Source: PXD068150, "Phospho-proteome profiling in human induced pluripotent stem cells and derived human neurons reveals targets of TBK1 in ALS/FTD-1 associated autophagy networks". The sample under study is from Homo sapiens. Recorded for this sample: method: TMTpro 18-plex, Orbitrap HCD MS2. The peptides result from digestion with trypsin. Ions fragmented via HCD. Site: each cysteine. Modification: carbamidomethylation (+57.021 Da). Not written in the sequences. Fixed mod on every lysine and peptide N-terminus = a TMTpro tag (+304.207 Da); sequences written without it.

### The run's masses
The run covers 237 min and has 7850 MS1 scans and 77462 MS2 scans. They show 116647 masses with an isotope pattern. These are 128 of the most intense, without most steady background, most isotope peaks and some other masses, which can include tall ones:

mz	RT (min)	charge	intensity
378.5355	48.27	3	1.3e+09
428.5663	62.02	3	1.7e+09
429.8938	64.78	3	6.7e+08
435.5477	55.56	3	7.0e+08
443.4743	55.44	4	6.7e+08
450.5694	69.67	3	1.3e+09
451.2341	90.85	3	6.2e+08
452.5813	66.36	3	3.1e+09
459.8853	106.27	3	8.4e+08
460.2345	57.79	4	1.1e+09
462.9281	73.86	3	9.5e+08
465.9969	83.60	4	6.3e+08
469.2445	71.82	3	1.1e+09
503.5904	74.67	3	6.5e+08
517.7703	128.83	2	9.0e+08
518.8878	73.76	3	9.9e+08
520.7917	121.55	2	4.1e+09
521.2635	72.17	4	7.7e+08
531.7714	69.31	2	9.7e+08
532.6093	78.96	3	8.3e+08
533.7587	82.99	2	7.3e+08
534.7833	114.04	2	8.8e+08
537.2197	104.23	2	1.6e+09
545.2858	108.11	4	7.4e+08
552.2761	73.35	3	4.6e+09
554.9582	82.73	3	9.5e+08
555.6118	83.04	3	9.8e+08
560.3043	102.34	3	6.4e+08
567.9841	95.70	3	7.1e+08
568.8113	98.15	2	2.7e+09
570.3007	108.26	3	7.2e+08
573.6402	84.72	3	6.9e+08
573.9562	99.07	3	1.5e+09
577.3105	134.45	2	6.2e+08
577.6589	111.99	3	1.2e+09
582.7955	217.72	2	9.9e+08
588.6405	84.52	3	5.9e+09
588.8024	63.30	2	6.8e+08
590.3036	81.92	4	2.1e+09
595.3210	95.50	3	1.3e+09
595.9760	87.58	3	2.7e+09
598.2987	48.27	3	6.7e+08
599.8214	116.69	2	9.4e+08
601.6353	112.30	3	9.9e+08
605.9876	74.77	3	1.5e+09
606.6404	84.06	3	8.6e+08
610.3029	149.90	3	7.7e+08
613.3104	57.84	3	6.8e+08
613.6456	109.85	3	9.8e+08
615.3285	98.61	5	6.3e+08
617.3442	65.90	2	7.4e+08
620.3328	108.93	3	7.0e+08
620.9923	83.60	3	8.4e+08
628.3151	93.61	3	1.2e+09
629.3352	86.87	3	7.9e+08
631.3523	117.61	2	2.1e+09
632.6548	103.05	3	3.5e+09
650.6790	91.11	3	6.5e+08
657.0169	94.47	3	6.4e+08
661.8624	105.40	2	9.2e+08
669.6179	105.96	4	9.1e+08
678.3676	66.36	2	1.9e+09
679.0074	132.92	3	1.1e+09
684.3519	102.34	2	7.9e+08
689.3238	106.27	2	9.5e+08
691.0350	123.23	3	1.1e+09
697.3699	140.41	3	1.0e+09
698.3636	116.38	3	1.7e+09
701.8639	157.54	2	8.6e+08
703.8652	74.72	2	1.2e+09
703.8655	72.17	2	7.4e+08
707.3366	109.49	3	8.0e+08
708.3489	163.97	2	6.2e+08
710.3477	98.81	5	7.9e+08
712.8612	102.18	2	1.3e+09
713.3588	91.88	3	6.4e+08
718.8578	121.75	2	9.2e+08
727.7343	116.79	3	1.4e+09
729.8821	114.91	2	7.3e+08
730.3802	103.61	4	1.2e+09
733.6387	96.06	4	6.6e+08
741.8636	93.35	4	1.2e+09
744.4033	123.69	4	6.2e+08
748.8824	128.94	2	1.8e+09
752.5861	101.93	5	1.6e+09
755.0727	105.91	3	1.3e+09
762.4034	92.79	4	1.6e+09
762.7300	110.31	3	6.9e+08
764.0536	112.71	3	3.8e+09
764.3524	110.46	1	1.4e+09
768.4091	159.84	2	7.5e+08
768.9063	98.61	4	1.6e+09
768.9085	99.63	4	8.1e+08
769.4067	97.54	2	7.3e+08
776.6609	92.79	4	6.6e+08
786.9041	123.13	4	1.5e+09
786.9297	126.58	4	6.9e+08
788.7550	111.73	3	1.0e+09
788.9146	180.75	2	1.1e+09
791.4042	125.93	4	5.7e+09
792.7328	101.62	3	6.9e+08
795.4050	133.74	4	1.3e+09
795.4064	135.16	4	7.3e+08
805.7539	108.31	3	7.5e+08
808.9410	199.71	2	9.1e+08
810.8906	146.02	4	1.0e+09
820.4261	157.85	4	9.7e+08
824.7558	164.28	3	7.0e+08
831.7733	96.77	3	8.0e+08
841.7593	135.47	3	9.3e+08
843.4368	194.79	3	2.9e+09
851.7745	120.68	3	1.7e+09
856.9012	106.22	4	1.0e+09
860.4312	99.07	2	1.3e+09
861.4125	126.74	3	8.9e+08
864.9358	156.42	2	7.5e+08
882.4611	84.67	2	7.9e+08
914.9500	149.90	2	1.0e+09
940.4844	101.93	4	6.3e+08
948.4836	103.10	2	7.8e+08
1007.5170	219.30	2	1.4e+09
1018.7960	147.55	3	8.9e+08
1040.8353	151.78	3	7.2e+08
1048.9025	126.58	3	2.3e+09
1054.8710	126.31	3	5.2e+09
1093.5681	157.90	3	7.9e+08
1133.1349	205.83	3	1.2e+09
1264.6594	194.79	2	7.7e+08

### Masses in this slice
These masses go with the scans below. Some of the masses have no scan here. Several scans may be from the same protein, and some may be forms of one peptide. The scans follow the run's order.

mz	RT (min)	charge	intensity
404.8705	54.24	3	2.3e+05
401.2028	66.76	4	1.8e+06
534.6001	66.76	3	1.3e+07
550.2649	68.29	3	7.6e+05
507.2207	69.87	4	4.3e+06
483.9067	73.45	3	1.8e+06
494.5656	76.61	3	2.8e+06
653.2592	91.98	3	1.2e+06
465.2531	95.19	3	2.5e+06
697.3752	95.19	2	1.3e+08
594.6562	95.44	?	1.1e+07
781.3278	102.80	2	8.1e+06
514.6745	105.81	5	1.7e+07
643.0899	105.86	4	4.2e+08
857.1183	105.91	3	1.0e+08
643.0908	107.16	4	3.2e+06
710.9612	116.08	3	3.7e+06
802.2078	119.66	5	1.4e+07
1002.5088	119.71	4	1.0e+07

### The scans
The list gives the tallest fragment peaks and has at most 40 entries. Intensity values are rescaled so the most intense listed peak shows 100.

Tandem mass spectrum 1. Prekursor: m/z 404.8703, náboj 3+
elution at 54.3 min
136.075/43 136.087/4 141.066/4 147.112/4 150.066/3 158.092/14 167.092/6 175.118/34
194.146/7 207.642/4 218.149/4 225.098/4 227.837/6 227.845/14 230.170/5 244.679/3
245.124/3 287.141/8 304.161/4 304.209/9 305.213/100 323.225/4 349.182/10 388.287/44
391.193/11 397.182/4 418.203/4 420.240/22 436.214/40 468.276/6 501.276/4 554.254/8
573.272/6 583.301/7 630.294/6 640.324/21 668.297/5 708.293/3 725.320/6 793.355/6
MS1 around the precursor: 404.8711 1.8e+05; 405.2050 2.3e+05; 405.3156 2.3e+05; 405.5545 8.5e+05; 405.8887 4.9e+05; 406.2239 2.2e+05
Labelled peaks: 175.118 y1 +R; 349.182 y3 +SS; 436.214 y4 +S; 573.272 y5 +H; 287.141 y5++; 630.294 y6 +G; 793.355 y7 +Y; 397.182 y7++; 420.240 b1 +D; 583.301 b2 +Y; 640.324 b3 +G; 158.092 y1-NH3; 245.124 y2-NH3; 418.203 y4-H2O; 225.098 internal HS; 136.075 imm Y; 305.213 cleaved tag
Call: DYGHSSSR [99%]

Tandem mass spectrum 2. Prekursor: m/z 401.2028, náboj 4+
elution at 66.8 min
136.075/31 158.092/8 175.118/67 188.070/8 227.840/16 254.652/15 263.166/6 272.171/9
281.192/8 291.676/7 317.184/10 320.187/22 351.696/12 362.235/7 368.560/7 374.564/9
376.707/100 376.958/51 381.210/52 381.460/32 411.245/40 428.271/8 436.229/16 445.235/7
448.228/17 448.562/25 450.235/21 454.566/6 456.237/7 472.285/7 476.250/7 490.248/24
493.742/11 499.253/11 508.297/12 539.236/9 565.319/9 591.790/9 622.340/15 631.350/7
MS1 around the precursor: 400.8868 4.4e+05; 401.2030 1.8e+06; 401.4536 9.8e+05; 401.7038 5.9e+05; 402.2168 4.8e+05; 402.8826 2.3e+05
Labelled peaks: 175.118 y1 +R; 428.271 y3 +PR; 263.166 y4++ +P; 291.676 y5++ +G; 320.187 y6++ +G; 362.235 b1 +G; 317.184 b3++ +RD; 539.236 b7++; 158.092 y1-NH3; 411.245 y3-NH3; 508.297 y4-NH3; 254.652 y4-NH3++; 565.319 y5-NH3; 622.340 y6-NH3; 436.229 y8-H3PO4++; 493.742 y9-H3PO4++; 351.696 b4-H3PO4++; 490.248 b7-H3PO4++; 376.707 prec-H3PO4++++; 136.075 imm Y; 376.958 prec-H3PO4++++ isotope
Call: GRDS(+79.97)YGGPPRR [99%]

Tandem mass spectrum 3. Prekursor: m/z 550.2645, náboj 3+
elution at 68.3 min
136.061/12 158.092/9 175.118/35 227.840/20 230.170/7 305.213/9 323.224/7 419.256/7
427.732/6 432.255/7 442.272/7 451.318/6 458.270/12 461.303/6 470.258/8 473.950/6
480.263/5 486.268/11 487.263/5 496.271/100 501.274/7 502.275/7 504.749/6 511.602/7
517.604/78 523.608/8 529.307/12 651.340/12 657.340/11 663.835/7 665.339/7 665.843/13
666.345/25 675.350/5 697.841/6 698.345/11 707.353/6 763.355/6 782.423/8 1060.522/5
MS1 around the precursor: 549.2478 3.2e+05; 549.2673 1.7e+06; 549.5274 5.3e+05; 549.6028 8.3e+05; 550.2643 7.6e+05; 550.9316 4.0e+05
Labelled peaks: 175.118 y1 +R; 458.270 y4 +PVS; 529.307 y5 +A; 158.092 y1-NH3; 782.423 y8-NH3; 517.604 prec-H3PO4+++; 305.213 cleaved tag
Call: S(+79.97)SSGM(+15.99)GGRAPVSR [40%] / SS(+79.97)SGM(+15.99)GGRAPVSR [30%] / SSS(+79.97)GM(+15.99)GGRAPVSR [20%]

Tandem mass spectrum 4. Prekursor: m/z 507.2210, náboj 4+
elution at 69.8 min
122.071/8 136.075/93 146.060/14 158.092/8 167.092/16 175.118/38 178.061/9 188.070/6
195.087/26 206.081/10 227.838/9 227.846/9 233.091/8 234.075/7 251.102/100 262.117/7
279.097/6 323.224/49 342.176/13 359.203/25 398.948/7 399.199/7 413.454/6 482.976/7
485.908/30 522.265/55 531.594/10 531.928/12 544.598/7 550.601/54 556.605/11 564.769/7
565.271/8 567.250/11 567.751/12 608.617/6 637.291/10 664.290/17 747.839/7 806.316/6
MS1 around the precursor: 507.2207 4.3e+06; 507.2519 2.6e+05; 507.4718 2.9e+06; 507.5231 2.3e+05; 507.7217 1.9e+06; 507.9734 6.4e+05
Labelled peaks: 175.118 y1 +R; 359.203 y3 +PS; 522.265 y4 +Y; 637.291 y5 +D; 158.092 y1-NH3; 342.176 y3-NH3; 136.075 imm Y
Call: DYGHS(+79.97)SSRDDYPSR [30%] / DY(+79.97)GHSSSRDDYPSR [30%] / DYGHSS(+79.97)SRDDYPSR [15%] / DYGHSSS(+79.97)RDDYPSR [10%]

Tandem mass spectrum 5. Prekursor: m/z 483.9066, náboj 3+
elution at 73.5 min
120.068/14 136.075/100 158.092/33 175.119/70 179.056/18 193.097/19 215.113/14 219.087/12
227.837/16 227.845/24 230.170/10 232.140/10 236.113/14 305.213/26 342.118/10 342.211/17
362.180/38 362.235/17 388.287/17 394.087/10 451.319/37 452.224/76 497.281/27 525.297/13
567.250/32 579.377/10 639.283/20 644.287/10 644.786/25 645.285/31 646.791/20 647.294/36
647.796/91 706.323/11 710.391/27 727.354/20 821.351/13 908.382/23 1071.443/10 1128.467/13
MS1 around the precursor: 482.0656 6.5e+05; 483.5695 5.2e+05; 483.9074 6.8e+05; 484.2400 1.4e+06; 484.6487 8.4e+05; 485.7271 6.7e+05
Labelled peaks: 175.119 y1 +R; 232.140 y2 +G; 452.224 y4 +GY; 567.250 y5 +D; 362.180 y6++ +R; 362.235 b1 +G; 525.297 b2 +Y; 727.354 b4 +SD; 158.092 y1-NH3; 215.113 y2-NH3; 706.323 y6-NH3; 821.351 y7-NH3; 908.382 y8-NH3; 1071.443 y9-NH3; 136.075 imm Y; 305.213 cleaved tag
Call: GYSDRDGYGR [99%]

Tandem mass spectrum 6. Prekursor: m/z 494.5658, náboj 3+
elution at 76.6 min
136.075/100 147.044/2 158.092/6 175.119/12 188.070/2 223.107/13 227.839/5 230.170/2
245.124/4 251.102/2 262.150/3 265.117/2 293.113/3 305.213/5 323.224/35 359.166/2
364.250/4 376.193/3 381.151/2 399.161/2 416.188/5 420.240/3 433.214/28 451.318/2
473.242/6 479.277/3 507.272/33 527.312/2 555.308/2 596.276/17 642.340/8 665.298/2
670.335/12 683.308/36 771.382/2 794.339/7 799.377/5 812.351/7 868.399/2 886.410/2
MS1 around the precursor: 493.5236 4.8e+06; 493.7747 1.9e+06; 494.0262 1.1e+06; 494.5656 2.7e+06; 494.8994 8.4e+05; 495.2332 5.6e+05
Labelled peaks: 175.119 y1 +R; 262.150 y2 +S; 376.193 y3 +N; 433.214 y4 +G; 596.276 y5 +Y; 683.308 y6 +S; 812.351 y7 +E; 420.240 b1 +D; 507.272 b2 +S; 670.335 b3 +Y; 799.377 b4 +E; 886.410 b5 +S; 158.092 y1-NH3; 245.124 y2-NH3; 359.166 y3-NH3; 416.188 y4-NH3; 665.298 y6-H2O; 794.339 y7-H2O; 868.399 b5-H2O; 479.277 a2; 642.340 a3; 771.382 a4; 223.107 internal SY-CO; 251.102 internal SY; 265.117 internal YE-CO; 293.113 internal YE; 136.075 imm Y; 305.213 cleaved tag
Call: DSYESYGNSR [99%]

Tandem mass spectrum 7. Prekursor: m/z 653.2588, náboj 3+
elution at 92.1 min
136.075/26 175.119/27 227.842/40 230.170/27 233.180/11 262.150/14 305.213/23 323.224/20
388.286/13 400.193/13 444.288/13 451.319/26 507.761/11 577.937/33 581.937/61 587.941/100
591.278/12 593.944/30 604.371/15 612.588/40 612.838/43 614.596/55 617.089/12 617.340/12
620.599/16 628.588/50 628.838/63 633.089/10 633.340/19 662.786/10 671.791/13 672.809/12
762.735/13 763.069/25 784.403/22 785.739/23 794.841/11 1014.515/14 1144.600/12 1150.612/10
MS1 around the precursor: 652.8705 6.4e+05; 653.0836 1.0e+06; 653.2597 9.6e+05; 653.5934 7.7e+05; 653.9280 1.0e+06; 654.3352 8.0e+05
Labelled peaks: 175.119 y1 +R; 262.150 y2 +S; 591.278 b9-H3PO4++; 672.809 b10-H3PO4++; 620.599 prec-H3PO4+++; 136.075 imm Y; 305.213 cleaved tag
Call: DGYGGSRDS(+79.97)YSS(+79.97)SR [35%] / DGYGGS(+79.97)RDSYSS(+79.97)SR [20%] / DGYGGSRDS(+79.97)YS(+79.97)SSR [10%] / DGYGGS(+79.97)RDSYS(+79.97)SSR [5%]

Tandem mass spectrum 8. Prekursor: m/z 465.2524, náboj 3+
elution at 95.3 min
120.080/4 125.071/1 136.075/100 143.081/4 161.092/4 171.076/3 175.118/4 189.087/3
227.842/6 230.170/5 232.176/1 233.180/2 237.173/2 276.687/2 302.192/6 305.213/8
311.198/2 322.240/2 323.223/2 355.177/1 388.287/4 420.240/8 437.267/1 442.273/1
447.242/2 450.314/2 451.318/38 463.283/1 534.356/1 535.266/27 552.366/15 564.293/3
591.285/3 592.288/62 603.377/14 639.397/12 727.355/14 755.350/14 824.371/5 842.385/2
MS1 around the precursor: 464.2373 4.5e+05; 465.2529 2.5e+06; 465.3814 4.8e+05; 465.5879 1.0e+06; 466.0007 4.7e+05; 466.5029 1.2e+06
Labelled peaks: 451.318 y1 +K; 552.366 y2 +T; 276.687 y2++; 639.397 y3 +S; 420.240 b1 +D; 535.266 b2 +D; 592.288 b3 +G; 755.350 b4 +Y; 842.385 b5 +S; 534.356 y2-H2O; 311.198 y3-H2O++; 824.371 b5-H2O; 564.293 a3; 727.355 a4; 161.092 internal ST-CO; 171.076 internal ST-H2O; 189.087 internal ST; 136.075 imm Y; 305.213 cleaved tag
Call: DDGYSTK [99%]

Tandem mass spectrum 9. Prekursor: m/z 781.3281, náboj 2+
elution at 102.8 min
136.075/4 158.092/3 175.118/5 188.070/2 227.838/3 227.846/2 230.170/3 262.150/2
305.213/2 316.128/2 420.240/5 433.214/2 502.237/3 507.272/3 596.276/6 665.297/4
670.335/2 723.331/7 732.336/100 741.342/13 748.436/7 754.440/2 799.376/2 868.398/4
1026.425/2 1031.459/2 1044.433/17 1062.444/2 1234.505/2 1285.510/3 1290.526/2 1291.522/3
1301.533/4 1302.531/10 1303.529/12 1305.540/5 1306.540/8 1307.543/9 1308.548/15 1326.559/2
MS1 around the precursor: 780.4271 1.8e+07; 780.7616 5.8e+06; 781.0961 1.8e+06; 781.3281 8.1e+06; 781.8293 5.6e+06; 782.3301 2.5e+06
Compared with scan 6, the neutral mass is about 79.97 Da heavier. The peaks in common include that scan's b1, b2, b3, b4, y1, y2, y4 and y5.
Labelled peaks: 175.118 y1 +R; 262.150 y2 +S; 433.214 y4 +GN; 596.276 y5 +Y; 420.240 b1 +D; 507.272 b2 +S; 670.335 b3 +Y; 799.376 b4 +E; 158.092 y1-NH3; 665.297 y6-H3PO4; 1044.433 y9-H3PO4; 868.398 b5-H3PO4; 1031.459 b6-H3PO4; 732.336 prec-H3PO4++; 136.075 imm Y; 305.213 cleaved tag
Call: DSYES(+79.97)YGNSR [99%]

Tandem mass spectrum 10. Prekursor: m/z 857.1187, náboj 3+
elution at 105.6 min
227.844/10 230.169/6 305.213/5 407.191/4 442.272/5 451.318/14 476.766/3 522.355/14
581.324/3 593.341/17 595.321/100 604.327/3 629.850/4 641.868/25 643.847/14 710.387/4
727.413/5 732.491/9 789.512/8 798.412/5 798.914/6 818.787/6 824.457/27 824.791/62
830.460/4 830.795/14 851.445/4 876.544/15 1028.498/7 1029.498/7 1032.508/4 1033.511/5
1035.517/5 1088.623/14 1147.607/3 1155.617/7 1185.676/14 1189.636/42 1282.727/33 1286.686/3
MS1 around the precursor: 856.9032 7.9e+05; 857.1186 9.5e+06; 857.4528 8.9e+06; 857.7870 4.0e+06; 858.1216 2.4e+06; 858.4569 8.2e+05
Labelled peaks: 451.318 y1 +K; 522.355 y2 +A; 732.491 y4 +PL; 789.512 y5 +G; 876.544 y6 +S; 1088.623 y8 +PD; 1185.676 y9 +P; 593.341 y9++; 1282.727 y10 +P; 641.868 y10++; 442.272 b1 +H; 727.413 b3 +ER; 476.766 b6++ +PAG; 710.387 b3-NH3; 1189.636 b9-H3PO4; 595.321 b9-H3PO4++; 1286.686 b10-H3PO4; 643.847 b10-H3PO4++; 798.412 b13-H3PO4++; 851.445 prec-NH3+++; 407.191 internal PPPD; 305.213 cleaved tag; 798.914 b13-H3PO4++ isotope
Call: HERPAGPGT(+79.97)PPPDSGPLAK [99%]

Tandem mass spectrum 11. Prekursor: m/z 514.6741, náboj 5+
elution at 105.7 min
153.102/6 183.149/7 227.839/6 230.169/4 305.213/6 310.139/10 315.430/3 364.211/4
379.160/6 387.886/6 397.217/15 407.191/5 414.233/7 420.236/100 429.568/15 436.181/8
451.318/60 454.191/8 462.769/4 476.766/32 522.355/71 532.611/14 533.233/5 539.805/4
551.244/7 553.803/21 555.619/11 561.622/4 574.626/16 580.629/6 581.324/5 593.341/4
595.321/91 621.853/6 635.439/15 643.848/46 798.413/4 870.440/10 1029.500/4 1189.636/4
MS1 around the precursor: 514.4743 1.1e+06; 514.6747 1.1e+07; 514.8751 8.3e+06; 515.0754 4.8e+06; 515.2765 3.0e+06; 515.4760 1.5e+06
Same neutral mass as scan 10, in a different charge state and at about the same time. The peaks in common include scan 10's b6++, y1, y2 and y9++.
Labelled peaks: 451.318 y1 +K; 522.355 y2 +A; 635.439 y3 +L; 593.341 y9++; 364.211 b3++ +HER; 476.766 b6++ +PAG; 553.803 b8++ +PG; 1189.636 b9-H3PO4; 595.321 b9-H3PO4++; 643.848 b10-H3PO4++; 798.413 b13-H3PO4++; 870.440 b15-H3PO4++; 310.139 internal PPD; 407.191 internal PPPD; 454.191 internal PPDSG; 551.244 internal PPPDSG; 305.213 cleaved tag
Call: HERPAGPGT(+79.97)PPPDSGPLAK [99%]

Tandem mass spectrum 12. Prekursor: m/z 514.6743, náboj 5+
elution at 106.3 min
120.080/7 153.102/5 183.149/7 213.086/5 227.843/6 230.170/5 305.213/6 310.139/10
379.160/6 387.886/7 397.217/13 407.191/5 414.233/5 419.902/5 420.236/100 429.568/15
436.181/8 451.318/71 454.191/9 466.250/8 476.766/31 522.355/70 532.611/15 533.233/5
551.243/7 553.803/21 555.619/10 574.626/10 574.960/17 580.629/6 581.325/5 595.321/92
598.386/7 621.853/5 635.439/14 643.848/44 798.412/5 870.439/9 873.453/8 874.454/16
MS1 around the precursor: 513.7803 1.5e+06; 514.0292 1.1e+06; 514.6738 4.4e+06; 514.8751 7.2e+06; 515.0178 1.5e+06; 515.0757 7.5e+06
Same neutral mass as scan 10, at another charge. Shared peaks include that scan's b6++, y1 and y2.
Labelled peaks: 451.318 y1 +K; 522.355 y2 +A; 635.439 y3 +L; 476.766 b6++; 553.803 b8++ +PG; 595.321 b9-H3PO4++; 643.848 b10-H3PO4++; 798.412 b13-H3PO4++; 870.439 b15-H3PO4++; 213.086 internal PD; 310.139 internal PPD; 407.191 internal PPPD; 454.191 internal PPDSG; 551.243 internal PPPDSG; 305.213 cleaved tag
Call: HERPAGPGT(+79.97)PPPDSGPLAK [99%]

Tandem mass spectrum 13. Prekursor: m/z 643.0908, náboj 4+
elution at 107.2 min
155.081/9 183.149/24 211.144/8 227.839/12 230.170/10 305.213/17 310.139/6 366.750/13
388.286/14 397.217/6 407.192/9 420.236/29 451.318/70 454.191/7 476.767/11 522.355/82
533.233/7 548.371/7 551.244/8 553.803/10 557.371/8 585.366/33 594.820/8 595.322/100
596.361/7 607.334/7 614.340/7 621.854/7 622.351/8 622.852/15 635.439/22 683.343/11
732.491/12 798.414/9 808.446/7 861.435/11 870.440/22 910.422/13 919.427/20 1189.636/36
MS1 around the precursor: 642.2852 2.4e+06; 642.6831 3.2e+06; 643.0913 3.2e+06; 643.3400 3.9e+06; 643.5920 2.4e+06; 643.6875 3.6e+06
The same neutral mass as scan 11, at another charge. Shared peaks include that scan's b6++, b8++, y1, y2 and y3.
Labelled peaks: 451.318 y1 +K; 522.355 y2 +A; 635.439 y3 +L; 732.491 y4 +P; 366.750 y4++; 476.767 b6++; 553.803 b8++ +PG; 919.427 b15++; 1189.636 b9-H3PO4; 595.322 b9-H3PO4++; 798.414 b13-H3PO4++; 870.440 b15-H3PO4++; 910.422 b15-H2O++; 155.081 internal GP; 183.149 internal PL-CO; 211.144 internal PL; 310.139 internal PPD; 407.192 internal PPPD; 454.191 internal PPDSG; 551.244 internal PPPDSG; 305.213 cleaved tag
Call: HERPAGPGT(+79.97)PPPDSGPLAK [90%]

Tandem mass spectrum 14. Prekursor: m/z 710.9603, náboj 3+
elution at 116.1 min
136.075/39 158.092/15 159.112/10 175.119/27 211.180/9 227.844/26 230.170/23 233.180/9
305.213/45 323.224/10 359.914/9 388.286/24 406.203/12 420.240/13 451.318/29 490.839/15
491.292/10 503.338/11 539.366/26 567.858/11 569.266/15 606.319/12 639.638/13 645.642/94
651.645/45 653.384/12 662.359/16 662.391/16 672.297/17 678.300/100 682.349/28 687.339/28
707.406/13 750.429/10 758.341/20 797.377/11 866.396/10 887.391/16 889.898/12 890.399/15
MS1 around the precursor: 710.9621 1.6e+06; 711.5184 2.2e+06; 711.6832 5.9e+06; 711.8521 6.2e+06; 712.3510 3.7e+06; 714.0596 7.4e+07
Labelled peaks: 175.119 y1 +R; 406.203 y4 +SSG; 569.266 y5 +Y; 682.349 y6 +L; 797.377 y7 +D; 420.240 b1 +D; 158.092 y1-NH3; 866.396 y8-H3PO4; 678.300 prec-H3PO4+++; 136.075 imm Y; 305.213 cleaved tag
Call: DS(+79.97)YSSSRS(+79.97)DLYSSGR [20%] / DSYS(+79.97)SSRS(+79.97)DLYSSGR [15%] / DSY(+79.97)SSSRS(+79.97)DLYSSGR [10%] / DSYSS(+79.97)SRS(+79.97)DLYSSGR [10%]

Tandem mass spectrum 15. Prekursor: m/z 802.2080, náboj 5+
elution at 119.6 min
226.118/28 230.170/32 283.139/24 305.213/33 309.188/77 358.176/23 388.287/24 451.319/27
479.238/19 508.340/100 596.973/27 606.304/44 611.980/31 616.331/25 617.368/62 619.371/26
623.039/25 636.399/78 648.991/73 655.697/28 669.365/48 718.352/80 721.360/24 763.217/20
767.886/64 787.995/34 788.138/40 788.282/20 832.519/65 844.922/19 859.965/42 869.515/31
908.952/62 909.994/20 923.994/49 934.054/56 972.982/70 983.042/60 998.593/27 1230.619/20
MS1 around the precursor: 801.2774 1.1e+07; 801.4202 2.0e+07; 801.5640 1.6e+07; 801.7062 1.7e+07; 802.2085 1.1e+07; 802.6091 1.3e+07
Labelled peaks: 451.319 y1 +K; 508.340 y2 +G; 636.399 y3 +Q; 832.519 y5 +PV; 358.176 b3++ +RSS(+79.97); 718.352 b10++; 479.238 b10+++; 767.886 b11++ +V; 844.922 b13++ +PG; 908.952 b14++ +Q; 606.304 b14+++; 972.982 b15++ +Q; 648.991 b15+++; 619.371 y3-NH3; 998.593 y7-H3PO4; 983.042 y13-H3PO4++; 617.368 b3-H3PO4; 309.188 b3-H3PO4++; 669.365 b10-H3PO4++; 859.965 b14-H3PO4++; 923.994 b15-H3PO4++; 226.118 internal QP; 283.139 internal PGQ; 305.213 cleaved tag
Call: RSS(+79.97)PSARPPDVPGQQPQAAKS(+79.97)PS(+79.97)PVQGK [75%] / RS(+79.97)SPSARPPDVPGQQPQAAKS(+79.97)PS(+79.97)PVQGK [15%]

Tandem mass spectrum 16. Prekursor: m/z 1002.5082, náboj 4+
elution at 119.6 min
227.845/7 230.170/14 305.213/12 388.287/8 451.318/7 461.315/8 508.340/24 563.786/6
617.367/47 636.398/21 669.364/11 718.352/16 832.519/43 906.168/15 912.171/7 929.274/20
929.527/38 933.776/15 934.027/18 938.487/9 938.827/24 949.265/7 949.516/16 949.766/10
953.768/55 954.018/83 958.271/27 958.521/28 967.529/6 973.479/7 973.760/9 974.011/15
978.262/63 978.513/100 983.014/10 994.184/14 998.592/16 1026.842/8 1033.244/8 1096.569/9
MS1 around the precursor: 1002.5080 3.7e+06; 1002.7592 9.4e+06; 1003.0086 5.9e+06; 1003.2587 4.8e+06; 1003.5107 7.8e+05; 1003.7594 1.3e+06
Labelled peaks: 451.318 y1 +K; 508.340 y2 +G; 636.398 y3 +Q; 832.519 y5 +PV; 1096.569 y7 +PS(+79.97); 461.315 b1 +R; 563.786 b7++; 718.352 b10++ +PPD; 998.592 y7-H3PO4; 617.367 b3-H3PO4; 669.364 b10-H3PO4++; 305.213 cleaved tag
Call: RSS(+79.97)PSARPPDVPGQQPQAAKS(+79.97)PS(+79.97)PVQGK [70%] / RS(+79.97)SPSARPPDVPGQQPQAAKS(+79.97)PS(+79.97)PVQGK [10%]

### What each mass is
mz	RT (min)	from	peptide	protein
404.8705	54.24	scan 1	DYGHSSSR	RBMX (or a close relative)
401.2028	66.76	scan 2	GRDS(+79.97)YGGPPRR	RBMX (or a close relative)
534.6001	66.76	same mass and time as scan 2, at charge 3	GRDS(+79.97)YGGPPRR	RBMX (or a close relative)
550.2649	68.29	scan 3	S(+79.97)SSGM(+15.99)GGRAPVSR (site uncertain)	RBMX
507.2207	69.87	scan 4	DYGHS(+79.97)SSRDDYPSR (site uncertain)	RBMX (or a close relative)
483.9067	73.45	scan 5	GYSDRDGYGR	RBMX
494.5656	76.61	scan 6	DSYESYGNSR	RBMX (or a close relative)
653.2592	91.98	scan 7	DGYGGSRDS(+79.97)YSS(+79.97)SR (only a guess)	RBMX (or a close relative), if the peptide is right
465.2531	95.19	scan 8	DDGYSTK	RBMX (or a close relative)
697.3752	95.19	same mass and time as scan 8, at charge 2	DDGYSTK	RBMX (or a close relative)
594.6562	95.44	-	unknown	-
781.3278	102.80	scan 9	DSYES(+79.97)YGNSR	RBMX (or a close relative)
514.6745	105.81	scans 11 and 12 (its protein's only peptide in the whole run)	HERPAGPGT(+79.97)PPPDSGPLAK	EIF2AK4 (rests on one peptide)
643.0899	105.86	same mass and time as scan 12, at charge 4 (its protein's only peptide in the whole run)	HERPAGPGT(+79.97)PPPDSGPLAK	EIF2AK4 (rests on one peptide)
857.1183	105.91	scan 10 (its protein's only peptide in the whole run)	HERPAGPGT(+79.97)PPPDSGPLAK	EIF2AK4 (rests on one peptide)
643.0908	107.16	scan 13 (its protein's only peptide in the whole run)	HERPAGPGT(+79.97)PPPDSGPLAK	EIF2AK4 (rests on one peptide)
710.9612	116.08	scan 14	DS(+79.97)YSSSRS(+79.97)DLYSSGR (only a guess)	RBMX, if the peptide is right
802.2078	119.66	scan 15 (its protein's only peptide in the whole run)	RSS(+79.97)PSARPPDVPGQQPQAAKS(+79.97)PS(+79.97)PVQGK (site uncertain)	ZFP91 (rests on one peptide)
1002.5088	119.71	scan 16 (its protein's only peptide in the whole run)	RSS(+79.97)PSARPPDVPGQQPQAAKS(+79.97)PS(+79.97)PVQGK (site uncertain)	ZFP91 (rests on one peptide)

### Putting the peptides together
- Scans 1, 2, 3, 4, 5, 6, 8 and 9: 7 peptides of RNA-binding motif protein, X chromosome (RBMX, P38159). These scans cover residues 173-196, 211-217, 245-268 and 283-292 of its 391 residues. 5 of the peptides could also come from a close relative. Scans 7 and 14 may belong here too.